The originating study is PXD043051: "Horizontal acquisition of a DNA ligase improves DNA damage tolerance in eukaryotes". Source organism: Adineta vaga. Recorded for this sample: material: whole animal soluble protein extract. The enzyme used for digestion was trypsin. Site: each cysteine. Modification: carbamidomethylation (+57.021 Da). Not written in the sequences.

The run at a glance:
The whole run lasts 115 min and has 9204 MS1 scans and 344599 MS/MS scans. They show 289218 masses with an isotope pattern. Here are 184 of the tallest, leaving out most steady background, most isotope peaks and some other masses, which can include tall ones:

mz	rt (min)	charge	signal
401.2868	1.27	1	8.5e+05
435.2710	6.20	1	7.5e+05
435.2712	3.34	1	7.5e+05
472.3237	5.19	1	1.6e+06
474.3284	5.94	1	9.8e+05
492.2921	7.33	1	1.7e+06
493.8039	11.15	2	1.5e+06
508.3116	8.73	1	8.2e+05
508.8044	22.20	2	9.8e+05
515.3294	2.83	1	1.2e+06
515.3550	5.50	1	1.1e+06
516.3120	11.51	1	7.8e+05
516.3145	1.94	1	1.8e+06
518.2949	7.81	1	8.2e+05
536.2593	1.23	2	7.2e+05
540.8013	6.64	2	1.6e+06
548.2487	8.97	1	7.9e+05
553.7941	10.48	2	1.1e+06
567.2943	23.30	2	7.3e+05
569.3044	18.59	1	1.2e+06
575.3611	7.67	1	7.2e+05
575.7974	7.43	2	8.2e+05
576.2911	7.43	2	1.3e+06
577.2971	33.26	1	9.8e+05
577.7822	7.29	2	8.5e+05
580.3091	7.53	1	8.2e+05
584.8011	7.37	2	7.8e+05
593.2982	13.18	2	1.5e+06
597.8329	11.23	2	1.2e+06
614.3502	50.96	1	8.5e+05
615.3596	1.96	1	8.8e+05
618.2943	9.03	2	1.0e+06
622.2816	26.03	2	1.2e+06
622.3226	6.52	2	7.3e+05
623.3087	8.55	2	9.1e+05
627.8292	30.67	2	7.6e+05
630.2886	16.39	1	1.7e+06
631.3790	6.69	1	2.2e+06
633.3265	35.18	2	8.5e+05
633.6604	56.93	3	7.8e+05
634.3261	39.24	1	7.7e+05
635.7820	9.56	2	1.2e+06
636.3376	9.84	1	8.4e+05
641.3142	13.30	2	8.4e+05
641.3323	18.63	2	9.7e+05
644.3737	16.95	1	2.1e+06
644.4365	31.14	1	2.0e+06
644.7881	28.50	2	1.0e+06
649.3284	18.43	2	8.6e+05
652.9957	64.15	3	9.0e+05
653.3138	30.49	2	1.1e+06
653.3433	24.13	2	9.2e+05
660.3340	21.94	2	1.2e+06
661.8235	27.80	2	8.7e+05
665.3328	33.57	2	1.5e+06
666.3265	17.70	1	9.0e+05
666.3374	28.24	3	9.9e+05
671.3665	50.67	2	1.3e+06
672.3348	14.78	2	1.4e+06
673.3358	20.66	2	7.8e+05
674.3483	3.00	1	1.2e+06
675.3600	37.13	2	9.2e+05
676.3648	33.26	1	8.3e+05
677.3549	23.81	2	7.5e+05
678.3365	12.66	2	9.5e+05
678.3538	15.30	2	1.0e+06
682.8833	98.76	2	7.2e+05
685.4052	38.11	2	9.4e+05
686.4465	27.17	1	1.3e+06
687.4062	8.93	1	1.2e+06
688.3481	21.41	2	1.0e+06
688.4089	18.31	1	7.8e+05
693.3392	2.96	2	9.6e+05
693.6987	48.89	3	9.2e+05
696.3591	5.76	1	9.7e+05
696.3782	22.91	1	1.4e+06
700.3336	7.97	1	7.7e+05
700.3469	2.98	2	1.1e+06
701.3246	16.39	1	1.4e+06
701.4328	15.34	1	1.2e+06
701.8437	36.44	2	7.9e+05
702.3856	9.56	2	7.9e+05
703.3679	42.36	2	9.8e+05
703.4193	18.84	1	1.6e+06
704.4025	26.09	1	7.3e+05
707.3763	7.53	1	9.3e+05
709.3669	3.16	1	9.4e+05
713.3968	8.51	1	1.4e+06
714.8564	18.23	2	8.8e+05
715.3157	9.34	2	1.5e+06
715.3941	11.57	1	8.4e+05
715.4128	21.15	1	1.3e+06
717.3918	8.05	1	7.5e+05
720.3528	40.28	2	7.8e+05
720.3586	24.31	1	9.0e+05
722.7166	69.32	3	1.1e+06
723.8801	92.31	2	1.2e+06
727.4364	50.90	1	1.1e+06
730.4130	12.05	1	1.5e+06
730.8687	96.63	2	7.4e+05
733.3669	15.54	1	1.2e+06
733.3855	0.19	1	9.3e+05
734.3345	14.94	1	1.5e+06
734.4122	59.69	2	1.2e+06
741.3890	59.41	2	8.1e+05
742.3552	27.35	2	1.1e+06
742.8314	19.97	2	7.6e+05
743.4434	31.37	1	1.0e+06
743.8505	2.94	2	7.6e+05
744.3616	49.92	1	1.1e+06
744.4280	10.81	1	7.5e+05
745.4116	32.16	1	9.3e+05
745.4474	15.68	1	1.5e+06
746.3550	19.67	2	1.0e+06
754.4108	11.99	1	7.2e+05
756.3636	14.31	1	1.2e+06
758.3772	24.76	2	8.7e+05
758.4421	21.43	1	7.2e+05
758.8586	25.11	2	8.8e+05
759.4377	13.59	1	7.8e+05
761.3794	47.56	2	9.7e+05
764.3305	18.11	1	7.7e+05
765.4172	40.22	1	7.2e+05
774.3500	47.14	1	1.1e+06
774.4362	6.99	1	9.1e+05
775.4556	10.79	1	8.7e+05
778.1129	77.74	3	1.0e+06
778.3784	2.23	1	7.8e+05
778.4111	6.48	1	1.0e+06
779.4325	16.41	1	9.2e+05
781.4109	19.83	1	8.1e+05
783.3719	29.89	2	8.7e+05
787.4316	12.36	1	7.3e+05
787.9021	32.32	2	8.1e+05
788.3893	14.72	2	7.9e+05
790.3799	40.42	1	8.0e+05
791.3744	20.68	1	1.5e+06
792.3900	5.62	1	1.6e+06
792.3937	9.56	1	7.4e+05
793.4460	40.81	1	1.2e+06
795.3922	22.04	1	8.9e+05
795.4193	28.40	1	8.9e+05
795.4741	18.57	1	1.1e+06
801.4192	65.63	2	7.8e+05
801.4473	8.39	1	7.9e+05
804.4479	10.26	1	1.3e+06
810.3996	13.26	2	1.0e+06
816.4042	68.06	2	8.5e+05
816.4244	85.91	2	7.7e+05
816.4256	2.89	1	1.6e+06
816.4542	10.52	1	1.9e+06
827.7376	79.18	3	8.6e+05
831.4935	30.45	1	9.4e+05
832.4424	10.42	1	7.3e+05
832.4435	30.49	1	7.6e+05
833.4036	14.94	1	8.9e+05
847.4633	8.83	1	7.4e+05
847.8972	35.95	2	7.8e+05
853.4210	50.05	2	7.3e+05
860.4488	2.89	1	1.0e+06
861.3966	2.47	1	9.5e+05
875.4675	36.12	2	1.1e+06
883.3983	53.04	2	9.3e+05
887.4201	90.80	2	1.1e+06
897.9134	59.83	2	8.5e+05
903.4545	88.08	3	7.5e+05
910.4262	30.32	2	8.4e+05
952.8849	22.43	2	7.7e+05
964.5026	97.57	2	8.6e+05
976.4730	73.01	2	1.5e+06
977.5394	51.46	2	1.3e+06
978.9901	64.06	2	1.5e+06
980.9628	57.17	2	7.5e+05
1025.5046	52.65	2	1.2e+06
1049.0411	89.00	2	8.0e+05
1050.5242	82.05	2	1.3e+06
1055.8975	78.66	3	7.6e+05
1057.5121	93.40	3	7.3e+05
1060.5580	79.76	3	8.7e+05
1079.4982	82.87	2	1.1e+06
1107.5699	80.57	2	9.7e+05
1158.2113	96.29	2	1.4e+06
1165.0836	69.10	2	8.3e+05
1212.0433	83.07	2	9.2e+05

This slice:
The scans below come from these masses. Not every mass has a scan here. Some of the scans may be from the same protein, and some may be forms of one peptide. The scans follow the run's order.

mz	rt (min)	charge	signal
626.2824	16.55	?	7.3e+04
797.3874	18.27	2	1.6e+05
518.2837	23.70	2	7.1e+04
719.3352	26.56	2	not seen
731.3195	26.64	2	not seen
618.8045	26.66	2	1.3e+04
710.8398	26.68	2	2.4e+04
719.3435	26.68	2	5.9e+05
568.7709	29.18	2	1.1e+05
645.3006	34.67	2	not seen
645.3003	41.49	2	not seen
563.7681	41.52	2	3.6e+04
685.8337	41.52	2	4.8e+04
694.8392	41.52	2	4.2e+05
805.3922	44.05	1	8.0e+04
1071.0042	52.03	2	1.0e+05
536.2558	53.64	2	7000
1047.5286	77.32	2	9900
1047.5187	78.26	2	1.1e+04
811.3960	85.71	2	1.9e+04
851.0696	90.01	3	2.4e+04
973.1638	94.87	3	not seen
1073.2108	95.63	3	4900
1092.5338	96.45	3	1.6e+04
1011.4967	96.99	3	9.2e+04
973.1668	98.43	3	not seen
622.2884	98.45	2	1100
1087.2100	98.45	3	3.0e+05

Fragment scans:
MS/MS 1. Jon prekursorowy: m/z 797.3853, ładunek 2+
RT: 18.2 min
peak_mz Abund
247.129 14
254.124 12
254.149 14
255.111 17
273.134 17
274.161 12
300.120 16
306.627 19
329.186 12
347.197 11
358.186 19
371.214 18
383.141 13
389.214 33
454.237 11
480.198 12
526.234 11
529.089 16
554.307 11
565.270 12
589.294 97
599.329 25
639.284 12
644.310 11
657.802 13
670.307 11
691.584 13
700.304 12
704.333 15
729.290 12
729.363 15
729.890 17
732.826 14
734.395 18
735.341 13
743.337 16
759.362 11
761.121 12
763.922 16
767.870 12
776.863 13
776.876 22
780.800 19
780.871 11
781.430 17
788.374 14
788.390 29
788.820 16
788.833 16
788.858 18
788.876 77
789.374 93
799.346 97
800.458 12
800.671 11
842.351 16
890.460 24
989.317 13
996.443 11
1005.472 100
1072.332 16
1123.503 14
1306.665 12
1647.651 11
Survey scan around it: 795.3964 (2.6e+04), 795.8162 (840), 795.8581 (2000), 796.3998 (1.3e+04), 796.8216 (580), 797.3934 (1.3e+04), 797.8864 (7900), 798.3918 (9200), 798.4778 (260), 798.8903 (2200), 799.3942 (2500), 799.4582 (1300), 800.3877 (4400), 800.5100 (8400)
Assignment: RSNIQYQDAEVDR (prob. 0.99)
Labelled peaks: 389.21: y3 | 589.29: y5 | 704.33: y6 | 1123.50: y9 | 358.19: b3 | 599.33: b5 | 890.46: b7 | 1005.47: b8 | 454.24: b4-NH3 | 644.31: b11-NH3²⁺ | 788.37: prec-H2O²⁺ | 788.88: prec-NH3²⁺ | 789.37: prec-NH3²⁺ M+1

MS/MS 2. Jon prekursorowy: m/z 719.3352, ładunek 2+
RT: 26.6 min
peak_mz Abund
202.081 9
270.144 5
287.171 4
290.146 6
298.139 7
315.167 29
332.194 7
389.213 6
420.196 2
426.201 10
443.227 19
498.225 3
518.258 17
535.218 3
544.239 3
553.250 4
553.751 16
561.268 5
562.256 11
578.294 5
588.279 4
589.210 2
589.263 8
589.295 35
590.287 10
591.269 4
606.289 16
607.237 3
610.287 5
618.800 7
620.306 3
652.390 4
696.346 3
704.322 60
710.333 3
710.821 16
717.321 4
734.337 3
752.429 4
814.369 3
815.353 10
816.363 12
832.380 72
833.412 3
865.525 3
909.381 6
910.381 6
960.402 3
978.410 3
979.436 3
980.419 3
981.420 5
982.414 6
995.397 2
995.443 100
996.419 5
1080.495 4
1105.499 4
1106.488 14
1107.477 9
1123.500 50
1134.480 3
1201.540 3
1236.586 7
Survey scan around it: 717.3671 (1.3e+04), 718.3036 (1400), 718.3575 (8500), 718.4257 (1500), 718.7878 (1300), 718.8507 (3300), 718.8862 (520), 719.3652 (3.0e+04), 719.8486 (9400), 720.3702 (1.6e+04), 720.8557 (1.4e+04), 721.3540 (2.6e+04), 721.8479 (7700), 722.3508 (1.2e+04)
Relative to scan 1, this peptide measures about 156.10 Da lighter. Recurring here: that scan's y3, y5, y6 and y9. Shifted by that mass: scan 1's b3 to 202.08 (b2 here), b5 to 443.23 (b4 here).
Assignment: SNIQYQDAEVDR (prob. 0.99)
Labelled peaks: 290.15: y2 | 389.21: y3 | 518.26: y4 | 589.30: y5 | 704.32: y6 | 832.38: y7 | 995.44: y8 | 498.23: y8²⁺ | 1123.50: y9 | 562.26: y9²⁺ | 1236.59: y10 | 618.80: y10²⁺ | 202.08: b2 | 315.17: b3 | 443.23: b4 | 606.29: b5 | 814.37: y7-H2O | 815.35: y7-NH3 | 978.41: y8-NH3 | 1105.50: y9-H2O | 553.25: y9-H2O²⁺ | 610.29: y10-NH3²⁺ | 298.14: b3-NH3 | 426.20: b4-NH3 | 588.28: b5-H2O | 589.26: b5-NH3 | 717.32: b6-NH3 | 287.17: a3 | 578.29: a5 | 710.33: prec-H2O²⁺ | 710.82: prec-NH3²⁺ | 535.22: internal-QYQD

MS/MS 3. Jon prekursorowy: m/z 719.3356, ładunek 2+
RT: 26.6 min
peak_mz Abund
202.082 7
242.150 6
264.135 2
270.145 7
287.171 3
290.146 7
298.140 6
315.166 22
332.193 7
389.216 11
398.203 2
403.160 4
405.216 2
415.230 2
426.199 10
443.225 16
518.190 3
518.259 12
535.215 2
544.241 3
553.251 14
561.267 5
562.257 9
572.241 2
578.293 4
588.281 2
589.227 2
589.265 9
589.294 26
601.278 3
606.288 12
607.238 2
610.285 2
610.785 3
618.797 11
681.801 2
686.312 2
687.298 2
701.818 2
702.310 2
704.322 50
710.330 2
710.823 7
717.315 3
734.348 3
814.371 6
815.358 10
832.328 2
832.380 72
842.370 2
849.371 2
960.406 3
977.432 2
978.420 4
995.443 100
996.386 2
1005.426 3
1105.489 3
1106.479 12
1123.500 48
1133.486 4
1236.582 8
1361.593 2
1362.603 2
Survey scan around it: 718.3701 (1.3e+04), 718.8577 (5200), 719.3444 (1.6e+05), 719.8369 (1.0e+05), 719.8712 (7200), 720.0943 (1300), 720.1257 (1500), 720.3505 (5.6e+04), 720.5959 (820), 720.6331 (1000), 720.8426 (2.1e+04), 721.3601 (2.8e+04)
Same precursor as scan 2 and at about the same time. The peaks in common include that scan's y5, y6, y7, y8, y9, y9²⁺, y10 and y10²⁺.
Assignment: SNIQYQDAEVDR (prob. 0.99)
Labelled peaks: 290.15: y2 | 389.22: y3 | 518.26: y4 | 589.29: y5 | 704.32: y6 | 832.38: y7 | 995.44: y8 | 1123.50: y9 | 562.26: y9²⁺ | 1236.58: y10 | 618.80: y10²⁺ | 202.08: b2 | 315.17: b3 | 443.23: b4 | 606.29: b5 | 734.35: b6 | 849.37: b7 | 686.31: y6-H2O | 687.30: y6-NH3 | 814.37: y7-H2O | 815.36: y7-NH3 | 977.43: y8-H2O | 978.42: y8-NH3 | 1105.49: y9-H2O | 1106.48: y9-NH3 | 553.25: y9-H2O²⁺ | 610.29: y10-NH3²⁺ | 298.14: b3-NH3 | 426.20: b4-NH3 | 588.28: b5-H2O | 589.27: b5-NH3 | 717.32: b6-NH3 | 287.17: a3 | 415.23: a4 | 578.29: a5 | 710.33: prec-H2O²⁺ | 710.82: prec-NH3²⁺ | 242.15: internal-IQ | 405.22: internal-IQY | 535.22: internal-QYQD | 610.79: y10-NH3²⁺ M+1

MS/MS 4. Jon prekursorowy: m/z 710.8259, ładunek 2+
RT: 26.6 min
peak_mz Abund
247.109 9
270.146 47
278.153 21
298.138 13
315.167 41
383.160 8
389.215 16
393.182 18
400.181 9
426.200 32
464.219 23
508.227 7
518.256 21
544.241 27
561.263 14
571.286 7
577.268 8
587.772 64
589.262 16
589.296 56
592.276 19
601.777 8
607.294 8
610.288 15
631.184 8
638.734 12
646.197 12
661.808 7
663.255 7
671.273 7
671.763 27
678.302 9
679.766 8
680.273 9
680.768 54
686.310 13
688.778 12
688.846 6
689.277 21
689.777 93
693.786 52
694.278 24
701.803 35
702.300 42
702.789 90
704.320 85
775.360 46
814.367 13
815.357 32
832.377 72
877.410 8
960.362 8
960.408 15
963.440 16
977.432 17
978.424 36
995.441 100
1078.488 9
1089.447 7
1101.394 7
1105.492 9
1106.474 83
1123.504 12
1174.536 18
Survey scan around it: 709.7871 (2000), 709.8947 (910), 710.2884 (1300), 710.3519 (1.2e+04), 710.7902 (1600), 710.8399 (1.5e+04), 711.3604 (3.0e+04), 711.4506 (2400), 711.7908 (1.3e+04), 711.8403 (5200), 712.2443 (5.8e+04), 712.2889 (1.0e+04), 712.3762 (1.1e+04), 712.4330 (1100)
Relative to scan 2, the neutral mass is about 17.02 Da lighter. Shared peaks include that scan's b3, y3, y4, y5, y6, y7 and y8. Shifted by that mass, divided by the ion's charge: scan 2's b4 to 426.20, b5 to 589.26, y9 to 1106.47, y10²⁺ to 610.29.
Assignment: SNIQ(-nh3)YQDAEVDR (prob. 0.55); alternatively SN(-nh3)IQYQDAEVDR (prob. 0.20)
The peaks do not settle the modification site.
Labelled peaks under the best match: 389.22: y3 | 518.26: y4 | 589.30: y5 | 704.32: y6 | 832.38: y7 | 995.44: y8 | 1106.47: y9 | 610.29: y10²⁺ | 315.17: b3 | 426.20: b4 | 589.26: b5 | 571.29: y5-H2O | 686.31: y6-H2O | 814.37: y7-H2O | 815.36: y7-NH3 | 977.43: y8-H2O | 978.42: y8-NH3 | 1089.45: y9-NH3 | 298.14: b3-NH3 | 561.26: a5 | 702.30: prec-NH3²⁺

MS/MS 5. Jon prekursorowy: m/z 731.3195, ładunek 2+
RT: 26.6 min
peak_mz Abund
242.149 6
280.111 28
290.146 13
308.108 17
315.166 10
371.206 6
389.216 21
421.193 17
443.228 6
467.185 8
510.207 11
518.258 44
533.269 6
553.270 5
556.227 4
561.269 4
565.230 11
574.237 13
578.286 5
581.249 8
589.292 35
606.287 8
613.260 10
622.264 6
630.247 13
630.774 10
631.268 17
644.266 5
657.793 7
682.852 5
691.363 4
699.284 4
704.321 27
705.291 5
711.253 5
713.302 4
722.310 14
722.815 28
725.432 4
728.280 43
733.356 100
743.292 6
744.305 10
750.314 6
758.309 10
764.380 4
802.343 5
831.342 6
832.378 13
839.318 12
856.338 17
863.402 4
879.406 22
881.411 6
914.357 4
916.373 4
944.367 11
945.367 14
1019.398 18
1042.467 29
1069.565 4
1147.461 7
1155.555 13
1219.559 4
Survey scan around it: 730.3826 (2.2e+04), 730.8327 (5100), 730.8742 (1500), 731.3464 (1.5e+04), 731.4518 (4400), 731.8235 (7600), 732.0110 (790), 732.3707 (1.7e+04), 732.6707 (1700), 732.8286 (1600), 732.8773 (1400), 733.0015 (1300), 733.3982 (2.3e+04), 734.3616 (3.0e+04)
Relative to scan 3, this peptide measures about 23.97 Da heavier. Shared peaks include that scan's b3, b4, b5, y2, y3, y4 and y5. Moved by the same mass, divided by the ion's charge: that scan's y6 to 728.28, y7 to 856.34, y8 to 1019.40, y9 to 1147.46, y9²⁺ to 574.24.
Assignment: SNIQYQDAEVDR, carrying an aluminium ion in place of three protons (+23.958 Da) at an undetermined site (prob. 0.90)
Labelled peaks: 290.15: y2 | 389.22: y3 | 518.26: y4 | 589.29: y5 | 728.28: y6 | 856.34: y7 | 1019.40: y8 | 510.21: y8²⁺ | 1147.46: y9 | 574.24: y9²⁺ | 630.77: y10²⁺ | 315.17: b3 | 443.23: b4 | 606.29: b5 | 944.37: b8 | 371.21: y3-H2O | 711.25: y6-NH3 | 839.32: y7-NH3 | 565.23: y9-H2O²⁺ | 622.26: y10-NH3²⁺ | 916.37: a8 | 722.31: prec-H2O²⁺ | 533.27: internal-IQYQ

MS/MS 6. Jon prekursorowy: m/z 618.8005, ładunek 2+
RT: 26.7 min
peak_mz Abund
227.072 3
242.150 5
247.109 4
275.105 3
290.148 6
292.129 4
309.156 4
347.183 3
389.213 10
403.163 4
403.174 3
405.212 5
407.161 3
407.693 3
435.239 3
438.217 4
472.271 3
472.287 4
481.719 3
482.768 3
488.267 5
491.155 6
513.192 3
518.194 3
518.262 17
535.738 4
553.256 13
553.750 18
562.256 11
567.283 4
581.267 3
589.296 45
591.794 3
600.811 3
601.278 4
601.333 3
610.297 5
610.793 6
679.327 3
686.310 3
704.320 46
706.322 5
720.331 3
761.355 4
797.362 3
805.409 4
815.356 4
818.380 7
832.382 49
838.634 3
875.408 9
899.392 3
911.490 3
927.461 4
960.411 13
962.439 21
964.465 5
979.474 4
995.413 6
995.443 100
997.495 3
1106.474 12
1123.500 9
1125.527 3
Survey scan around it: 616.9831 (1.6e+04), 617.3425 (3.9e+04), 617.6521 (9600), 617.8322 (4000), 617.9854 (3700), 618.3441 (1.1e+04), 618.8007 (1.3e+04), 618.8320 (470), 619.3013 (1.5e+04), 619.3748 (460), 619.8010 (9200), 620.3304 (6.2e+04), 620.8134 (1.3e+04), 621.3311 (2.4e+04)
Relative to scan 2, this peptide measures about 201.07 Da lighter. Shared peaks include scan 2's y3, y4, y5, y6, y7, y8, y9 and y9²⁺. Shifted by that mass: scan 2's b4 to 242.15 (b2 here), b5 to 405.21 (b3 here).
Assignment: IQYQDAEVDR (prob. 0.99)
Labelled peaks: 290.15: y2 | 389.21: y3 | 518.26: y4 | 589.30: y5 | 704.32: y6 | 832.38: y7 | 995.44: y8 | 1123.50: y9 | 562.26: y9²⁺ | 242.15: b2 | 405.21: b3 | 686.31: y6-H2O | 815.36: y7-NH3 | 407.69: y7-H2O²⁺ | 1106.47: y9-NH3 | 553.26: y9-H2O²⁺ | 553.75: y9-NH3²⁺ | 292.13: internal-QY

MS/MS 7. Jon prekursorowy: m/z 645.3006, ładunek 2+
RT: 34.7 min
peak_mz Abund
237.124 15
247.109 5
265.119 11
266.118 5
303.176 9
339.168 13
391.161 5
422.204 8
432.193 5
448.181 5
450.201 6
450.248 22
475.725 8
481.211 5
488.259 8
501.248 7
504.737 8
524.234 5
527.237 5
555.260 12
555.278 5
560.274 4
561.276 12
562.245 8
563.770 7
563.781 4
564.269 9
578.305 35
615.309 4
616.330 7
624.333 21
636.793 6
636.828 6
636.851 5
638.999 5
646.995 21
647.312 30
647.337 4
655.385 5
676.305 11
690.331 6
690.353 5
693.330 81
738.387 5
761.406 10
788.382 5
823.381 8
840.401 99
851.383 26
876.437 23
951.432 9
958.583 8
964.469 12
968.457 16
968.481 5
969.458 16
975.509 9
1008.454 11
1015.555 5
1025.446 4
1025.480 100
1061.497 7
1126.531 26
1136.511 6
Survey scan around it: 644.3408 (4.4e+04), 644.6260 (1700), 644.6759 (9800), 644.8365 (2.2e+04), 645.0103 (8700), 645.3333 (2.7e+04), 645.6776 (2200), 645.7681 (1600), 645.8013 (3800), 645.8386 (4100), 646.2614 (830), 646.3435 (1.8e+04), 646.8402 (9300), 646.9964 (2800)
Assignment: YTGQFDQFQR (prob. 0.99)
Labelled peaks: 303.18: y2 | 450.25: y3 | 578.31: y4 | 693.33: y5 | 840.40: y6 | 968.46: y7 | 1025.48: y8 | 1126.53: y9 | 563.77: y9²⁺ | 265.12: b2 | 450.20: b4 | 561.28: y4-NH3 | 676.31: y5-NH3 | 823.38: y6-NH3 | 951.43: y7-NH3 | 475.73: y7-H2O²⁺ | 1008.45: y8-NH3 | 504.74: y8-NH3²⁺ | 555.26: y9-NH3²⁺ | 247.11: b2-H2O | 432.19: b4-H2O | 237.12: a2 | 422.20: a4 | 636.79: prec-NH3²⁺ | 391.16: internal-QFD | 448.18: internal-GQFD | 564.27: y9²⁺ M+1 | 969.46: y7 M+1

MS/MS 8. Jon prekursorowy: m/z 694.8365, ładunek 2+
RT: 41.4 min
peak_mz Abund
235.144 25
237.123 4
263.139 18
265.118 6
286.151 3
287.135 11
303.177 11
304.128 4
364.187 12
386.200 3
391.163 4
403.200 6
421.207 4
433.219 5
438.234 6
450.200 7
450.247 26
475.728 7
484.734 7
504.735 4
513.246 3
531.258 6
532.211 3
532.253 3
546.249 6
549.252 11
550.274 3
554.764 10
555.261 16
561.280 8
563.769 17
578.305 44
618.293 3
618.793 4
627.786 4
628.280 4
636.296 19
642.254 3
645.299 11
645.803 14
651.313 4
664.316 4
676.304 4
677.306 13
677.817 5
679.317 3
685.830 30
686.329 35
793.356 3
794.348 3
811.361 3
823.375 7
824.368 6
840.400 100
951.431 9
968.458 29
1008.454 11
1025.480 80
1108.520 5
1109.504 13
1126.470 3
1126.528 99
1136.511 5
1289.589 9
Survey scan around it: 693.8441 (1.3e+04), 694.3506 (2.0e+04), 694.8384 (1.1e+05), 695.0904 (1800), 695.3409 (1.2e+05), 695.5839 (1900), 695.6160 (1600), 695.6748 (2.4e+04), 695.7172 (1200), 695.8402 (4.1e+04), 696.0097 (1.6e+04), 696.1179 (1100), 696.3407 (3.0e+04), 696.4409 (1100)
Relative to scan 7, the neutral mass is about 99.07 Da heavier. The peaks in common include that scan's y2, y3, y4, y6, y7, y8, y9 and y9²⁺. Shifted by that mass: scan 7's b2 to 364.19 (b3 here).
Assignment: VYTGQFDQFQR (prob. 0.99)
Labelled peaks: 303.18: y2 | 450.25: y3 | 578.31: y4 | 840.40: y6 | 968.46: y7 | 484.73: y7²⁺ | 1025.48: y8 | 513.25: y8²⁺ | 1126.53: y9 | 563.77: y9²⁺ | 1289.59: y10 | 645.30: y10²⁺ | 263.14: b2 | 364.19: b3 | 421.21: b4 | 811.36: b7 | 286.15: y2-NH3 | 433.22: y3-NH3 | 561.28: y4-NH3 | 676.30: y5-NH3 | 823.38: y6-NH3 | 951.43: y7-NH3 | 475.73: y7-H2O²⁺ | 1008.45: y8-NH3 | 504.74: y8-NH3²⁺ | 1108.52: y9-H2O | 1109.50: y9-NH3 | 554.76: y9-H2O²⁺ | 555.26: y9-NH3²⁺ | 636.30: y10-H2O²⁺ | 403.20: b4-H2O | 531.26: b5-H2O | 679.32: b6-NH3 | 793.36: b7-H2O | 235.14: a2 | 685.83: prec-H2O²⁺ | 237.12: internal-YT-CO | 265.12: internal-YT | 287.14: internal-TGQ | 391.16: internal-QFD | 450.20: internal-YTGQ | 645.80: y10²⁺ M+1 | 686.33: prec-H2O²⁺ M+1

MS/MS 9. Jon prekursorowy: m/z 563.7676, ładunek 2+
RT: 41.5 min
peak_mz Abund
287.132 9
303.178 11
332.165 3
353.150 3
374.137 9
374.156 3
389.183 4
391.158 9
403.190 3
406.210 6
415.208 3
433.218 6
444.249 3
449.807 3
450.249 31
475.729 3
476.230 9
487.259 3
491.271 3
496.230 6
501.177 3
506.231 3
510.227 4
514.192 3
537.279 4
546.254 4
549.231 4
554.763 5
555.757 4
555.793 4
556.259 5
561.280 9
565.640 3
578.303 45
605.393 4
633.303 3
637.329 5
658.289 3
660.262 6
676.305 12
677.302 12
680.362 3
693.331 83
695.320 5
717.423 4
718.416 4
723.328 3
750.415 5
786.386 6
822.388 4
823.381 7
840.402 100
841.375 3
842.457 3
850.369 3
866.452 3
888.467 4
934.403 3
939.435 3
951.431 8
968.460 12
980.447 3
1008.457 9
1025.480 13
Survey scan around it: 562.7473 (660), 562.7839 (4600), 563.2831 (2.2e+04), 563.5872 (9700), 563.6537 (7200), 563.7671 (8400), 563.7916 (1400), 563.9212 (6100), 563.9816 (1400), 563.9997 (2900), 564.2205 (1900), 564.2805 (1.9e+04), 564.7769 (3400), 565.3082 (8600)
Against scan 7, the neutral mass is about 163.07 Da lighter. Recurring here: scan 7's y2, y3, y4, y5, y6, y7 and y8. Moved by the same mass: that scan's b4 to 287.13 (b3 here).
Assignment: TGQFDQFQR (prob. 0.99)
Labelled peaks: 303.18: y2 | 450.25: y3 | 578.30: y4 | 693.33: y5 | 840.40: y6 | 968.46: y7 | 1025.48: y8 | 287.13: b3 | 549.23: b5 | 433.22: y3-NH3 | 561.28: y4-NH3 | 676.31: y5-NH3 | 822.39: y6-H2O | 823.38: y6-NH3 | 951.43: y7-NH3 | 475.73: y7-H2O²⁺ | 1008.46: y8-NH3 | 660.26: b6-NH3 | 934.40: b8-H2O | 554.76: prec-H2O²⁺

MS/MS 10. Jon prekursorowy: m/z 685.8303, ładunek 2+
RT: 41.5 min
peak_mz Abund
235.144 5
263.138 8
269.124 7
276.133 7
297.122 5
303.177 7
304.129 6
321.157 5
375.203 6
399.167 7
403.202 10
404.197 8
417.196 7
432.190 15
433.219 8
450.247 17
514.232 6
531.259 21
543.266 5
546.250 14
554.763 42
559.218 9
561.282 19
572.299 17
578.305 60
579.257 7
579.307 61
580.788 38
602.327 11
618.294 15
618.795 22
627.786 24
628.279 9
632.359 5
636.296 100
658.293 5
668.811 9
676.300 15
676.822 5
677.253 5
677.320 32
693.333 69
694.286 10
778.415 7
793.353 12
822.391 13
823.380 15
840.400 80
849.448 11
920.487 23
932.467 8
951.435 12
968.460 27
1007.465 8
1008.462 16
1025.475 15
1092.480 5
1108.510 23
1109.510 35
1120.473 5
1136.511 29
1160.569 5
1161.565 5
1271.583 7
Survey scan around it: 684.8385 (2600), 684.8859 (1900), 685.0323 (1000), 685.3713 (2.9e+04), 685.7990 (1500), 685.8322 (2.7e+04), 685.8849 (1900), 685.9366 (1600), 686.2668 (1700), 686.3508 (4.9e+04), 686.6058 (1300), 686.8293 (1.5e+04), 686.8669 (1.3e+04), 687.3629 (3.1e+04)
Against scan 8, this peptide measures about 18.01 Da lighter. Recurring here: scan 8's b2, y2, y3, y4, y6, y7 and y8. Shifted by that mass, divided by the ion's charge: scan 8's b4 to 403.20, b7 to 793.35, y9 to 1108.51, y9²⁺ to 554.76, y10 to 1271.58.
Assignment: VYT(-h2o)GQFDQFQR (prob. 0.90)
Labelled peaks: 303.18: y2 | 450.25: y3 | 578.31: y4 | 693.33: y5 | 840.40: y6 | 968.46: y7 | 1025.48: y8 | 1108.51: y9 | 554.76: y9²⁺ | 1271.58: y10 | 636.30: y10²⁺ | 263.14: b2 | 403.20: b4 | 531.26: b5 | 793.35: b7 | 433.22: y3-NH3 | 561.28: y4-NH3 | 676.30: y5-NH3 | 822.39: y6-H2O | 823.38: y6-NH3 | 951.44: y7-NH3 | 1007.47: y8-H2O | 1008.46: y8-NH3 | 546.25: y9-NH3²⁺ | 627.79: y10-NH3²⁺ | 514.23: b5-NH3 | 235.14: a2 | 375.20: a4 | 676.82: prec-H2O²⁺ | 677.32: prec-NH3²⁺ | 269.12: internal-T(-h2o)GQ | 276.13: internal-QF | 304.13: internal-YT(-h2o)G | 432.19: internal-YT(-h2o)GQ

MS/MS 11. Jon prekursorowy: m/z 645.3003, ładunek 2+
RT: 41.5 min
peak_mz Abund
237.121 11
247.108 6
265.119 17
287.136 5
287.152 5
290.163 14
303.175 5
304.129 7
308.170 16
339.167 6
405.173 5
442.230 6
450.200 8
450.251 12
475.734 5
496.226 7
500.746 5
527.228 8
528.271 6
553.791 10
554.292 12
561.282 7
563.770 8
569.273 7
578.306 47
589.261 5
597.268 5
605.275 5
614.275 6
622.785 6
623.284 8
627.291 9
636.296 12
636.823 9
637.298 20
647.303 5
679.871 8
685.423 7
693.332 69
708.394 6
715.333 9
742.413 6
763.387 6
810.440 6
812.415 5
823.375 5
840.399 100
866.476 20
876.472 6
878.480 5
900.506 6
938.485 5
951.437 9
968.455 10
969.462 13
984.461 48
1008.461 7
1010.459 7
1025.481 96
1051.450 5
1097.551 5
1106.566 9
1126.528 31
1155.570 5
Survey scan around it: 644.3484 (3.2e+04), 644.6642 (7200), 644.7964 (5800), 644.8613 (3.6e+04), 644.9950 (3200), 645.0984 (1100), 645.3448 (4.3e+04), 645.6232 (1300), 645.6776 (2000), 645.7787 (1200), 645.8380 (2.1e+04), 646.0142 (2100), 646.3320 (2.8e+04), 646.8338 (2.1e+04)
The same precursor as scan 7, but 7 min later. Shared peaks include scan 7's y3, y4, y5, y6, y7, y8, y9 and y9²⁺.
Assignment: YTGQFDQFQR (prob. 0.99)
Labelled peaks: 303.18: y2 | 450.25: y3 | 578.31: y4 | 693.33: y5 | 840.40: y6 | 968.46: y7 | 1025.48: y8 | 1126.53: y9 | 563.77: y9²⁺ | 265.12: b2 | 450.20: b4 | 597.27: b5 | 561.28: y4-NH3 | 823.38: y6-NH3 | 951.44: y7-NH3 | 475.73: y7-H2O²⁺ | 1008.46: y8-NH3 | 247.11: b2-H2O | 304.13: b3-H2O | 237.12: a2 | 569.27: a5 | 636.30: prec-H2O²⁺ | 287.14: internal-TGQ

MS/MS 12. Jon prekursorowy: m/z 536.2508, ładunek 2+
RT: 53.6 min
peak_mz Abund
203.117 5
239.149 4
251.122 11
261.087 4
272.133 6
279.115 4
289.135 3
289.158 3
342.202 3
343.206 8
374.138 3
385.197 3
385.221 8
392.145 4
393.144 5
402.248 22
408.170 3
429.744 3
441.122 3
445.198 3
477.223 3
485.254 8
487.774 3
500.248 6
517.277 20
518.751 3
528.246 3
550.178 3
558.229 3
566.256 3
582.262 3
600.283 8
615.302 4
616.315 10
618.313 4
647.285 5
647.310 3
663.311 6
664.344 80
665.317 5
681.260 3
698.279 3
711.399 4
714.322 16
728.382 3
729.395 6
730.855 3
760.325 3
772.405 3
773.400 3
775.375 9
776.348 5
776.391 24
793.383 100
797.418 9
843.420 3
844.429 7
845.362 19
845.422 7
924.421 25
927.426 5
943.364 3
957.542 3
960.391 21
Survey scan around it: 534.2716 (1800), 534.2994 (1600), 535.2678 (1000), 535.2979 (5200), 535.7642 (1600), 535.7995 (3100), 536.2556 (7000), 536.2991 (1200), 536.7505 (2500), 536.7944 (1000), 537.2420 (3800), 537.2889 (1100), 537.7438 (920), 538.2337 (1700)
Assignment: FMEFDINR (prob. 0.99)
Labelled peaks: 289.16: y2 | 402.25: y3 | 517.28: y4 | 664.34: y5 | 793.38: y6 | 924.42: y7 | 279.12: b2 | 272.13: y2-NH3 | 385.22: y3-NH3 | 500.25: y4-NH3 | 647.31: y5-NH3 | 775.38: y6-H2O | 776.35: y6-NH3 | 251.12: a2 | 392.15: internal-EFD

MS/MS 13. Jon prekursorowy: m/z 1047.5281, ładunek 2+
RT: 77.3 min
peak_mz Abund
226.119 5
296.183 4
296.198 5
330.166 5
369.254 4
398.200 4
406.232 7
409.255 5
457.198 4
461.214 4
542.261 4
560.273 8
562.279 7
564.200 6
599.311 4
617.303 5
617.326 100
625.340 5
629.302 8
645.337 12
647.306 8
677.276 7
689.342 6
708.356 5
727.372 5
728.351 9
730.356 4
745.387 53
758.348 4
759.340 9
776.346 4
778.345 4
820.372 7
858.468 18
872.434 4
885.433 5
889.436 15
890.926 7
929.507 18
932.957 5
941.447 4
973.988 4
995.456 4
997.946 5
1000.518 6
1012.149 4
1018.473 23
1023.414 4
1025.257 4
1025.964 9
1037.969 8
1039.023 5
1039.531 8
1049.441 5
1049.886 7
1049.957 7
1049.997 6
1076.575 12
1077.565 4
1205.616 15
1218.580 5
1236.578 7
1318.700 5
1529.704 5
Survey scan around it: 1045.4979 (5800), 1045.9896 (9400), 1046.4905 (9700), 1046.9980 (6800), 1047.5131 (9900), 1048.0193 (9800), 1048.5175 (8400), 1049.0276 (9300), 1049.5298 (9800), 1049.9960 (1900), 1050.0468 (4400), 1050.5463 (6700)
Assignment: VITM(ox)DAELEFAIQPNTTGK (prob. 0.99)
Labelled peaks: 406.23: y4 | 617.33: y6 | 745.39: y7 | 858.47: y8 | 929.51: y9 | 1076.58: y10 | 1205.62: y11 | 1318.70: y12 | 890.93: y16²⁺ | 941.45: y17²⁺ | 647.31: b6 | 776.35: b7 | 889.44: b8 | 1018.47: b9 | 1236.58: b11 | 599.31: y6-H2O | 727.37: y7-H2O | 728.35: y7-NH3 | 296.20: b3-H2O | 629.30: b6-H2O | 758.35: b7-H2O | 1218.58: b11-H2O | 1039.02: prec-NH3²⁺ | 226.12: internal-QP | 1039.53: prec-NH3²⁺ M+1

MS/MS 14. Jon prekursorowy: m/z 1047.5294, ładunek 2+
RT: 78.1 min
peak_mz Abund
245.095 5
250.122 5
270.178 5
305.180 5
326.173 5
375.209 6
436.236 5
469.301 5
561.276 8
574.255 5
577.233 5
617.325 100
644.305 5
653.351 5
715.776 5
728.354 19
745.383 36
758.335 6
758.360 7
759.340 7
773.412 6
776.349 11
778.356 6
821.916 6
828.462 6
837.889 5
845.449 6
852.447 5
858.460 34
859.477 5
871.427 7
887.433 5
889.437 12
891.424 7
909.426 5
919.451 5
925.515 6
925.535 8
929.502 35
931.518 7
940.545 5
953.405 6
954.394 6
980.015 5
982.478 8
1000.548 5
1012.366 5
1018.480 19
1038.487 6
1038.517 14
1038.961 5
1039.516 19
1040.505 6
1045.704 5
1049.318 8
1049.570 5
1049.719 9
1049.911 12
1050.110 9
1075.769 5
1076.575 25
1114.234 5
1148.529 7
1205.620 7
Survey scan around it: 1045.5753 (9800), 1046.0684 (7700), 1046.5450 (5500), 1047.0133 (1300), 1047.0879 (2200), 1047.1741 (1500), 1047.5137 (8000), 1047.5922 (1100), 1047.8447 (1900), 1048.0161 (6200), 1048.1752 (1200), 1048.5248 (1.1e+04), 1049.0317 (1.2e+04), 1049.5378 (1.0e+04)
Same precursor as scan 13. Shared peaks include scan 13's b8, b9, y6, y7, y8, y9, y10 and y11.
Assignment: VITM(ox)DAELEFAIQPNTTGK (prob. 0.90)
Labelled peaks: 305.18: y3 | 617.33: y6 | 745.38: y7 | 858.46: y8 | 929.50: y9 | 1076.58: y10 | 1205.62: y11 | 776.35: b7 | 889.44: b8 | 1018.48: b9 | 728.35: y7-NH3 | 758.34: b7-H2O | 871.43: b8-H2O | 1038.52: prec-H2O²⁺

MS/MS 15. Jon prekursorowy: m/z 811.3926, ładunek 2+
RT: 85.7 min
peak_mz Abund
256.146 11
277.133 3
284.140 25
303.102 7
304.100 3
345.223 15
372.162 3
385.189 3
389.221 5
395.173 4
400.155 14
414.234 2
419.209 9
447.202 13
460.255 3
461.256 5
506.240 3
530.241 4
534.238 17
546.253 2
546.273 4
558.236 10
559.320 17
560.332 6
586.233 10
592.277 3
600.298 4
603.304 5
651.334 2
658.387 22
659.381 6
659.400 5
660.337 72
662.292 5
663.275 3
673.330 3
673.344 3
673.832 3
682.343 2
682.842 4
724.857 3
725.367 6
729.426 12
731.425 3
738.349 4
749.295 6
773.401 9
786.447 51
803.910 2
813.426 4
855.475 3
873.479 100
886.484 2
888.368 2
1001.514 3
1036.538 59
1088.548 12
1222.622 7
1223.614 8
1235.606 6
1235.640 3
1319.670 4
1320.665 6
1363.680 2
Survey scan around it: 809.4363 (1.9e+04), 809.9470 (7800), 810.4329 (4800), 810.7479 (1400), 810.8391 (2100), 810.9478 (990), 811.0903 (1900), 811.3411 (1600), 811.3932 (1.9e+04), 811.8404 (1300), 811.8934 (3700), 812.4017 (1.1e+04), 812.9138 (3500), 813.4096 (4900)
Assignment: (ac)-MEPWYSGAVVDAVR (prob. 0.99)
Labelled peaks: 345.22: y3 | 460.26: y4 | 559.32: y5 | 658.39: y6 | 729.43: y7 | 786.45: y8 | 873.48: y9 | 1036.54: y10 | 1222.62: y11 | 1319.67: y12 | 660.34: y12²⁺ | 724.86: y13²⁺ | 303.10: b2 | 400.16: b3 | 586.23: b4 | 749.30: b5 | 855.48: y9-H2O | 603.30: y11-NH3²⁺ | 651.33: y12-H2O²⁺ | 372.16: a3 | 558.24: a4 | 256.15: internal-PW-CO | 284.14: internal-PW | 447.20: internal-PWY | 534.24: internal-PWYS | 662.29: internal-PWYSGA | 1320.67: y12 M+1

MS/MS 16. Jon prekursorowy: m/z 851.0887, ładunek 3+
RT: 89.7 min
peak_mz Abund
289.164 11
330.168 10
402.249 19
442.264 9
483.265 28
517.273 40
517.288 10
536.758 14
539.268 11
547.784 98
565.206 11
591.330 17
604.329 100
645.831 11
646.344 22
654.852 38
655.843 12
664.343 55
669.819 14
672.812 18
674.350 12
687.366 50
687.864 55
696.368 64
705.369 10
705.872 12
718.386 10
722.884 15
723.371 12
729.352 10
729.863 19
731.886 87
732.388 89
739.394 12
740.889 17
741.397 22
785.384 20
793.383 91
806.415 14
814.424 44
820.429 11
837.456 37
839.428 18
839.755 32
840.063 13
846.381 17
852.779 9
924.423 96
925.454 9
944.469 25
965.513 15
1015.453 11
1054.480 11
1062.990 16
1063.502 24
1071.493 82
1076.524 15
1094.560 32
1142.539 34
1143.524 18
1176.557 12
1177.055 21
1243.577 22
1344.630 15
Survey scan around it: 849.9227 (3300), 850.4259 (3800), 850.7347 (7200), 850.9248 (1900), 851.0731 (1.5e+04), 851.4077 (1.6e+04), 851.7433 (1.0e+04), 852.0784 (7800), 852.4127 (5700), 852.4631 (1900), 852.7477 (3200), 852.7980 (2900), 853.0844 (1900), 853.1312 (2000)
Against scan 12, this peptide measures about 1479.76 Da heavier. Shared peaks include scan 12's y2, y3, y4, y5, y6 and y7.
Assignment: QLRPDQVQEITTAFMEFDINR (prob. 0.99)
Labelled peaks: 289.16: y2 | 402.25: y3 | 517.27: y4 | 664.34: y5 | 793.38: y6 | 924.42: y7 | 1071.49: y8 | 1142.54: y9 | 1243.58: y10 | 1344.63: y11 | 672.81: y11²⁺ | 729.35: y12²⁺ | 837.46: b7 | 965.51: b8 | 483.27: b8²⁺ | 1094.56: b9 | 547.78: b9²⁺ | 604.33: b10²⁺ | 654.85: b11²⁺ | 705.37: b12²⁺ | 740.89: b13²⁺ | 814.42: b14²⁺ | 944.47: b16²⁺ | 1054.48: y8-NH3 | 820.43: b7-NH3 | 539.27: b9-NH3²⁺ | 646.34: b11-NH3²⁺ | 696.37: b12-H2O²⁺ | 731.89: b13-H2O²⁺ | 732.39: b13-NH3²⁺ | 705.87: b12²⁺ M+1 | 741.40: b13²⁺ M+1

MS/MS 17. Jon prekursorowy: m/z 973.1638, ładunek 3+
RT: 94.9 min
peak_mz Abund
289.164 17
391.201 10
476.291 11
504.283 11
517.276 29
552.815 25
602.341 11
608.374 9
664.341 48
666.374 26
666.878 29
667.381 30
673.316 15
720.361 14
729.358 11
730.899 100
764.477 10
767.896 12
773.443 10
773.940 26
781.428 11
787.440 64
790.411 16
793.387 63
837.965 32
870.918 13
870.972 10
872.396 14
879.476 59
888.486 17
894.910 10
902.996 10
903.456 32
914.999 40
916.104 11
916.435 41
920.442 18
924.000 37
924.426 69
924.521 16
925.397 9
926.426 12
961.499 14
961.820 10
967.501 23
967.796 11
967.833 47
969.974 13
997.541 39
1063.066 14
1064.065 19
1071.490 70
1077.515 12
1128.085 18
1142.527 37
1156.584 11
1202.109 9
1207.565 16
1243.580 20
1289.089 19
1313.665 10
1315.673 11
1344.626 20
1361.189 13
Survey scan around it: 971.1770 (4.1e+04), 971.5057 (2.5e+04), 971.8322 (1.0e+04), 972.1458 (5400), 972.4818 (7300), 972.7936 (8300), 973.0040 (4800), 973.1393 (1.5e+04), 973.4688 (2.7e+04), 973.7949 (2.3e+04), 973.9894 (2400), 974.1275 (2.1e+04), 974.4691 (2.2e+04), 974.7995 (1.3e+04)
Relative to scan 16, this peptide measures about 366.23 Da heavier. The peaks in common include that scan's y5, y6, y7, y8, y9, y10, y11 and y12²⁺. Shifted by that mass, divided by the ion's charge: scan 16's b8²⁺ to 666.37 (b12²⁺ here), b9²⁺ to 730.90 (b13²⁺ here), b10²⁺ to 787.44 (b14²⁺ here), b11²⁺ to 837.97 (b15²⁺ here), b12²⁺ to 888.49 (b16²⁺ here).
Assignment: PVVAQLRPDQVQEITTAFMEFDINR (prob. 0.99)
Labelled peaks: 289.16: y2 | 517.28: y4 | 664.34: y5 | 793.39: y6 | 924.43: y7 | 1071.49: y8 | 1142.53: y9 | 1243.58: y10 | 1344.63: y11 | 729.36: y12²⁺ | 1077.52: y18²⁺ | 1361.19: y23²⁺ | 608.37: b6 | 764.48: b7 | 552.82: b10²⁺ | 602.34: b11²⁺ | 666.37: b12²⁺ | 730.90: b13²⁺ | 787.44: b14²⁺ | 837.97: b15²⁺ | 888.49: b16²⁺ | 924.00: b17²⁺ | 997.54: b18²⁺ | 1063.07: b19²⁺ | 720.36: y12-H2O²⁺ | 879.48: b16-H2O²⁺ | 915.00: b17-H2O²⁺ | 967.50: prec-NH3³⁺ | 666.88: b12²⁺ M+1 | 667.38: b12²⁺ M+2 | 967.83: prec-NH3³⁺ M+1

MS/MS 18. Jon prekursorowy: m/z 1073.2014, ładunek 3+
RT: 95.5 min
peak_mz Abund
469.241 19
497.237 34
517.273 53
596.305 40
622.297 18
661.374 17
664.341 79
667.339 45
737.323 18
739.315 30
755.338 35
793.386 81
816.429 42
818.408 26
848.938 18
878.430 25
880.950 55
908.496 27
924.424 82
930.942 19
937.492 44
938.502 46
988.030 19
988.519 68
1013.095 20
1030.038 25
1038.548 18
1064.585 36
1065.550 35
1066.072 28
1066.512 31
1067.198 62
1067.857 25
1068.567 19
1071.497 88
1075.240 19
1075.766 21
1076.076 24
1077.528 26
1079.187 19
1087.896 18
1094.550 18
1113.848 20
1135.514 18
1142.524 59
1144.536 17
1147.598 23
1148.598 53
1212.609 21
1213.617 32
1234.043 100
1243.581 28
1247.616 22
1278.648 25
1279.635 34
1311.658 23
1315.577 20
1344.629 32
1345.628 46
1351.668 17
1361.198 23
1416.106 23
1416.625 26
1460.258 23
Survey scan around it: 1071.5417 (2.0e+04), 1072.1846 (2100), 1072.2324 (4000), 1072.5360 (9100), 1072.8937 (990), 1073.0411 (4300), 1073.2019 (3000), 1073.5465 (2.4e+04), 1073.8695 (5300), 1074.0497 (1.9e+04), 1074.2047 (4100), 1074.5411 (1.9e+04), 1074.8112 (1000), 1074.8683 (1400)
Relative to scan 17, this peptide measures about 300.11 Da heavier. The peaks in common include scan 17's y6, y7, y8, y9, y10, y11, y18²⁺ and y23²⁺. Moved by the same mass, divided by the ion's charge: scan 17's b6 to 908.50 (b9 here), b7 to 1064.59 (b10 here), b12²⁺ to 816.43 (b15²⁺ here), b13²⁺ to 880.95 (b16²⁺ here), b14²⁺ to 937.49 (b17²⁺ here).
Assignment: ANDPVVAQLRPDQVQEITTAFMEFDINR (prob. 0.99)
Labelled peaks: 517.27: y4 | 664.34: y5 | 793.39: y6 | 924.42: y7 | 1071.50: y8 | 1142.52: y9 | 1243.58: y10 | 622.30: y10²⁺ | 1344.63: y11 | 1077.53: y18²⁺ | 1311.66: y22²⁺ | 1361.20: y23²⁺ | 497.24: b5 | 596.31: b6 | 667.34: b7 | 908.50: b9 | 1064.59: b10 | 816.43: b15²⁺ | 880.95: b16²⁺ | 937.49: b17²⁺ | 988.03: b18²⁺ | 1038.55: b19²⁺ | 1147.60: b21²⁺ | 1030.04: b19-NH3²⁺ | 1065.55: b20-NH3²⁺ | 469.24: a5 | 1067.20: prec-H2O³⁺ | 1345.63: y11 M+1

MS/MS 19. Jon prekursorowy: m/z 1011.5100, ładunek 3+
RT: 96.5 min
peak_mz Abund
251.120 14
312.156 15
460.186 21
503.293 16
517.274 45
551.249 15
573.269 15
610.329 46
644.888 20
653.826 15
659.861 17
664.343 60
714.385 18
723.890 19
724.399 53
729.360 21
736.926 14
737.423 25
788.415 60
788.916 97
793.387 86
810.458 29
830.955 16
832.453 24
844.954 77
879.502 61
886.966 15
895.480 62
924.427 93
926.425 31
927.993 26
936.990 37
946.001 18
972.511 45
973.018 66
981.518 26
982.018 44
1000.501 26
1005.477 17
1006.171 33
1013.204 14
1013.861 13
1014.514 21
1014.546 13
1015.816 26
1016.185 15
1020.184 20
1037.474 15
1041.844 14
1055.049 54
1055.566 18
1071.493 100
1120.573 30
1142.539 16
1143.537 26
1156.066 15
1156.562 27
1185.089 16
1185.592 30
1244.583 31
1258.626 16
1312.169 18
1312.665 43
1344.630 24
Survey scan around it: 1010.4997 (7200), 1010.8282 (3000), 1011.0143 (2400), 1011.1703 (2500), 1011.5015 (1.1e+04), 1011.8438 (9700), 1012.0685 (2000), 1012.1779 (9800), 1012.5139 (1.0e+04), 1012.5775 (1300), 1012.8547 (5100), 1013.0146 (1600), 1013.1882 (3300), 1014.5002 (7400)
Against scan 17, this peptide measures about 115.04 Da heavier. Recurring here: that scan's y4, y5, y6, y7, y8, y9, y11 and y12²⁺. Shifted by that mass, divided by the ion's charge: scan 17's b7 to 879.50 (b8 here), b11²⁺ to 659.86 (b12²⁺ here), b12²⁺ to 723.89 (b13²⁺ here), b13²⁺ to 788.42 (b14²⁺ here), b14²⁺ to 844.95 (b15²⁺ here).
Assignment: DPVVAQLRPDQVQEITTAFMEFDINR (prob. 0.95); alternatively PDVVAQLRPDQVQEITTAFMEFDINR (prob. 0.05)
These differ by one swap of neighbours.
Labelled peaks under the best match: 517.27: y4 | 664.34: y5 | 793.39: y6 | 924.43: y7 | 1071.49: y8 | 1142.54: y9 | 1344.63: y11 | 729.36: y12²⁺ | 312.16: b3 | 879.50: b8 | 659.86: b12²⁺ | 723.89: b13²⁺ | 788.42: b14²⁺ | 844.95: b15²⁺ | 895.48: b16²⁺ | 946.00: b17²⁺ | 981.52: b18²⁺ | 1055.05: b19²⁺ | 1120.57: b20²⁺ | 1185.09: b21²⁺ | 1258.63: b22²⁺ | 886.97: b16-NH3²⁺ | 936.99: b17-H2O²⁺ | 972.51: b18-H2O²⁺ | 973.02: b18-NH3²⁺ | 788.92: b14²⁺ M+1 | 982.02: b18²⁺ M+1 | 1185.59: b21²⁺ M+1

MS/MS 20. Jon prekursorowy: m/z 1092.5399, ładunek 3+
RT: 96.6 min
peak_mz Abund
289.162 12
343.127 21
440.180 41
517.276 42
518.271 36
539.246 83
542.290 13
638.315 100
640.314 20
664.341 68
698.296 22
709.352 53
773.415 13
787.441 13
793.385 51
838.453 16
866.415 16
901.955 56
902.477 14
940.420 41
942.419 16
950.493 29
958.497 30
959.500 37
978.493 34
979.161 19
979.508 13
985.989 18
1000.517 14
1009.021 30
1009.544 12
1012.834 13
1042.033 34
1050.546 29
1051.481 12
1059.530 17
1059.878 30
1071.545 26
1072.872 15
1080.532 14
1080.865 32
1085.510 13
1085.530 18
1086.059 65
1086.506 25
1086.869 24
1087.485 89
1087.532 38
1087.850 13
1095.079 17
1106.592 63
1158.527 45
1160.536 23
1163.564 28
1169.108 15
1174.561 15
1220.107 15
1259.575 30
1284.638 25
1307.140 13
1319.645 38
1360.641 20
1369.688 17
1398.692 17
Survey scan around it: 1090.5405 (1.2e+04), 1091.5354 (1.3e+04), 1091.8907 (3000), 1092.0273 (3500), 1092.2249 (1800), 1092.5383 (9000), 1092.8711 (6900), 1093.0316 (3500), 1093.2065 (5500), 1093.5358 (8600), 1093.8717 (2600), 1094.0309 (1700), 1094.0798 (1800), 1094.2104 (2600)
Relative to scan 18, this peptide measures about 58.02 Da heavier. Shared peaks include that scan's y4, y5 and y6.
Assignment: (ac)-ANDPVVAQLRPDQVQEITTAFM(ox)EFDINR (prob. 0.99)
Labelled peaks: 289.16: y2 | 517.28: y4 | 664.34: y5 | 793.39: y6 | 940.42: y7 | 1087.49: y8 | 1158.53: y9 | 1259.58: y10 | 1085.51: y18²⁺ | 1163.56: y19²⁺ | 1220.11: y20²⁺ | 1319.65: y22²⁺ | 343.13: b3 | 440.18: b4 | 539.25: b5 | 638.32: b6 | 709.35: b7 | 950.49: b9 | 1106.59: b10 | 901.96: b16²⁺ | 958.50: b17²⁺ | 1009.02: b18²⁺ | 1000.52: b18-NH3²⁺ | 1050.55: b19-H2O²⁺ | 1086.06: b20-H2O²⁺ | 1086.87: prec-NH3³⁺

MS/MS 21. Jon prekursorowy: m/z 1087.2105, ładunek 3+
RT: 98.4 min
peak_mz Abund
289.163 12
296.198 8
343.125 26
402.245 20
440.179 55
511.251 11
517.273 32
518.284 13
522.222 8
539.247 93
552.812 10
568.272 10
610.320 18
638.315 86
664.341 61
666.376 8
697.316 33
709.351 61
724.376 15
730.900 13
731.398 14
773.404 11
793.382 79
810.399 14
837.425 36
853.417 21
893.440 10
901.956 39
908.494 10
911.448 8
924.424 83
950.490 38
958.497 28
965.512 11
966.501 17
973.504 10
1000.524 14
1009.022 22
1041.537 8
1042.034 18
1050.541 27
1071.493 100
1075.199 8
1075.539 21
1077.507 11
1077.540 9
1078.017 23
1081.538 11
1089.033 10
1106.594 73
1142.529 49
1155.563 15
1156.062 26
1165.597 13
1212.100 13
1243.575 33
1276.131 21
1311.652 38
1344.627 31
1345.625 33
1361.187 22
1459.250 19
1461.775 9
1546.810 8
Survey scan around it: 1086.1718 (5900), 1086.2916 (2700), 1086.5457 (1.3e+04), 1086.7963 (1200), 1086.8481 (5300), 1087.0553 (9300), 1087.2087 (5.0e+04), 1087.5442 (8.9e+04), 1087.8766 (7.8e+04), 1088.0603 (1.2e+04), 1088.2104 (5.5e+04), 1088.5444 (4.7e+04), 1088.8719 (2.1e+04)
Compared with scan 20, the neutral mass is about 15.99 Da lighter. The peaks in common include scan 20's b10, b16²⁺, b17²⁺, b18²⁺, y2, y4, y5 and y6. Shifted by that mass, divided by the ion's charge: scan 20's y7 to 924.42, y8 to 1071.49, y9 to 1142.53, y10 to 1243.58, y18²⁺ to 1077.51.
Assignment: (ac)-ANDPVVAQLRPDQVQEITTAFMEFDINR (prob. 0.99)
Labelled peaks: 289.16: y2 | 402.25: y3 | 517.27: y4 | 664.34: y5 | 793.38: y6 | 924.42: y7 | 1071.49: y8 | 1142.53: y9 | 1243.58: y10 | 1344.63: y11 | 1077.51: y18²⁺ | 1155.56: y19²⁺ | 1212.10: y20²⁺ | 1276.13: y21²⁺ | 1311.65: y22²⁺ | 1361.19: y23²⁺ | 1459.25: y25²⁺ | 343.13: b3 | 440.18: b4 | 539.25: b5 | 638.32: b6 | 709.35: b7 | 950.49: b9 | 1106.59: b10 | 773.40: b14²⁺ | 901.96: b16²⁺ | 958.50: b17²⁺ | 1009.02: b18²⁺ | 522.22: b5-NH3 | 893.44: b16-NH3²⁺ | 1050.54: b19-H2O²⁺ | 511.25: a5 | 610.32: a6 | 1081.54: prec-NH3³⁺ | 296.20: internal-PVV | 568.27: internal-PDQVQ | 697.32: internal-PDQVQE | 1078.02: y18²⁺ M+1 | 1156.06: y19²⁺ M+1 | 1345.63: y11 M+1

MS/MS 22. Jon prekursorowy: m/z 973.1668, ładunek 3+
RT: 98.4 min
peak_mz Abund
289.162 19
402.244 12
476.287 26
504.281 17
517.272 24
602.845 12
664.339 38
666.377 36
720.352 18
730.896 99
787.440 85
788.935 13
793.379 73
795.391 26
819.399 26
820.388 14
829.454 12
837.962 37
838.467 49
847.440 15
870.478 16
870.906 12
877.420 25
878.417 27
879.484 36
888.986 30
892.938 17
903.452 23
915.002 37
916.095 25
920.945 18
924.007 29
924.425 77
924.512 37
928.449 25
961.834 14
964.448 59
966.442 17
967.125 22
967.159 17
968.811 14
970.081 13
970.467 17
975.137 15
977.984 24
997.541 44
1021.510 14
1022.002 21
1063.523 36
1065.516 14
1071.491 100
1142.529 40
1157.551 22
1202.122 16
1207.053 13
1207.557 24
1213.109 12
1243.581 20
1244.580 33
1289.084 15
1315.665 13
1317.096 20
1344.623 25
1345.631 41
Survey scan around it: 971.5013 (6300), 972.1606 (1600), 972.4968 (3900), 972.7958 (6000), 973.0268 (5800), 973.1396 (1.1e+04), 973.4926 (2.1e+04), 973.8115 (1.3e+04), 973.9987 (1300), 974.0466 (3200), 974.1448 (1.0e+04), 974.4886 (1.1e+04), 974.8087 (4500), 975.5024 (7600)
Same precursor as scan 17, but 4 min later. Recurring here: that scan's y4, y5, y6, y7, y8, y9, y10 and y11.
Assignment: PVVAQLRPDQVQEITTAFMEFDINR (prob. 0.99)
Labelled peaks: 289.16: y2 | 402.24: y3 | 517.27: y4 | 664.34: y5 | 793.38: y6 | 924.43: y7 | 1071.49: y8 | 1142.53: y9 | 1243.58: y10 | 1344.62: y11 | 666.38: b12²⁺ | 730.90: b13²⁺ | 787.44: b14²⁺ | 837.96: b15²⁺ | 924.01: b17²⁺ | 997.54: b18²⁺ | 720.35: y12-H2O²⁺ | 829.45: b15-NH3²⁺ | 879.48: b16-H2O²⁺ | 915.00: b17-H2O²⁺ | 967.16: prec-H2O³⁺ | 838.47: b15²⁺ M+1 | 924.51: b17²⁺ M+1

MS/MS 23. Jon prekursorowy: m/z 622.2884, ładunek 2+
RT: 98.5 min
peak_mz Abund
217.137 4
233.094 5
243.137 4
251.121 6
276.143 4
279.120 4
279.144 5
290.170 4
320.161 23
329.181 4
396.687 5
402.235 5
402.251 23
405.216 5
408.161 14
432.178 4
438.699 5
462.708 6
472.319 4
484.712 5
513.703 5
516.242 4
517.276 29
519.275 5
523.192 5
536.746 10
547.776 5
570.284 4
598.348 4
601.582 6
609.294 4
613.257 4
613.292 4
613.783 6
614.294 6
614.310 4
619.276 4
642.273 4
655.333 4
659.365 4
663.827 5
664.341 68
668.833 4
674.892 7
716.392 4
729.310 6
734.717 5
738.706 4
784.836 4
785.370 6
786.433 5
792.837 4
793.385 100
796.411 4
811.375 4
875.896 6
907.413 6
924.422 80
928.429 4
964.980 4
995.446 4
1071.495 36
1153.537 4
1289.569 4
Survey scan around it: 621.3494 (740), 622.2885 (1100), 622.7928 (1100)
Relative to scan 12, this peptide measures about 172.08 Da heavier. Shared peaks include that scan's y3, y4, y5, y6 and y7.
Assignment: TAFMEFDINR (prob. 0.99)
Labelled peaks: 402.25: y3 | 517.28: y4 | 664.34: y5 | 793.39: y6 | 924.42: y7 | 462.71: y7²⁺ | 1071.50: y8 | 320.16: b3 | 907.41: y7-NH3 | 613.29: prec-H2O²⁺ | 613.78: prec-NH3²⁺ | 408.16: internal-FME

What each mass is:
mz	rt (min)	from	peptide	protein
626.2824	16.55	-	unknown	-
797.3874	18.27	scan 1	RSNIQYQDAEVDR	a variant or close relative of EF-hand domain-containing protein (A0A814JQT4)
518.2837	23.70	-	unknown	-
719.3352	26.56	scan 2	SNIQYQDAEVDR	a variant or close relative of EF-hand domain-containing protein (A0A814JQT4)
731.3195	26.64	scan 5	SNIQYQDAEVDR, carrying an aluminium ion in place of three protons (+23.958 Da) at an undetermined site	a variant or close relative of EF-hand domain-containing protein (A0A814JQT4)
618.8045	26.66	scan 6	IQYQDAEVDR	a variant or close relative of EF-hand domain-containing protein (A0A814JQT4)
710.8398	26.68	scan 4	SNIQ(-nh3)YQDAEVDR (uncertain)	a variant or close relative of EF-hand domain-containing protein (A0A814JQT4), if the peptide is right
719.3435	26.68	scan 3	SNIQYQDAEVDR	a variant or close relative of EF-hand domain-containing protein (A0A814JQT4)
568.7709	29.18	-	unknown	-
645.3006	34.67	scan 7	YTGQFDQFQR	EF-hand domain-containing protein (A0A814JQT4)
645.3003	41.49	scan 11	YTGQFDQFQR	EF-hand domain-containing protein (A0A814JQT4)
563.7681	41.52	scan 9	TGQFDQFQR	EF-hand domain-containing protein (A0A814JQT4)
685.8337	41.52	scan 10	VYT(-h2o)GQFDQFQR	EF-hand domain-containing protein (A0A814JQT4)
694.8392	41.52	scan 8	VYTGQFDQFQR	EF-hand domain-containing protein (A0A814JQT4)
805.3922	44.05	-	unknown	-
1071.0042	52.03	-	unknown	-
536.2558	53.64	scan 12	FMEFDINR	EF-hand domain-containing protein (A0A814JQT4)
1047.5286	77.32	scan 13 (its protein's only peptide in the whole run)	VITM(ox)DAELEFAIQPNTTGK	FERM domain-containing protein (A0A814E2M3) (rests on one peptide)
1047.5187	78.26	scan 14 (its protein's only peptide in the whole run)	VITM(ox)DAELEFAIQPNTTGK	FERM domain-containing protein (A0A814E2M3) (rests on one peptide)
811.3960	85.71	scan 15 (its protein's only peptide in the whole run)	(ac)-MEPWYSGAVVDAVR	UBX domain-containing protein 4 (A0A814P9B2) (rests on one peptide)
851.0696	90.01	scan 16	QLRPDQVQEITTAFMEFDINR	EF-hand domain-containing protein (A0A814JQT4)
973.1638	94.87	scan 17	PVVAQLRPDQVQEITTAFMEFDINR	EF-hand domain-containing protein (A0A814JQT4)
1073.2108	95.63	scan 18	ANDPVVAQLRPDQVQEITTAFMEFDINR	EF-hand domain-containing protein (A0A814JQT4)
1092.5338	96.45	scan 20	(ac)-ANDPVVAQLRPDQVQEITTAFM(ox)EFDINR	EF-hand domain-containing protein (A0A814JQT4)
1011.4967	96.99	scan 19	DPVVAQLRPDQVQEITTAFMEFDINR	EF-hand domain-containing protein (A0A814JQT4)
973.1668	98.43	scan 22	PVVAQLRPDQVQEITTAFMEFDINR	EF-hand domain-containing protein (A0A814JQT4)
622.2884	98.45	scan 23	TAFMEFDINR	EF-hand domain-containing protein (A0A814JQT4)
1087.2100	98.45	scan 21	(ac)-ANDPVVAQLRPDQVQEITTAFMEFDINR	EF-hand domain-containing protein (A0A814JQT4)

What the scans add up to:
- Scans 1, 2, 3, 5, 6, 7, 8, 9, 10, 11, 12, 16, 17, 18, 19, 20, 21, 22 and 23: 12 peptides of EF-hand domain-containing protein (VCS650_LOCUS16764, A0A814JQT4, Adineta steineri) or of its close relatives. Scan 4 may belong here too.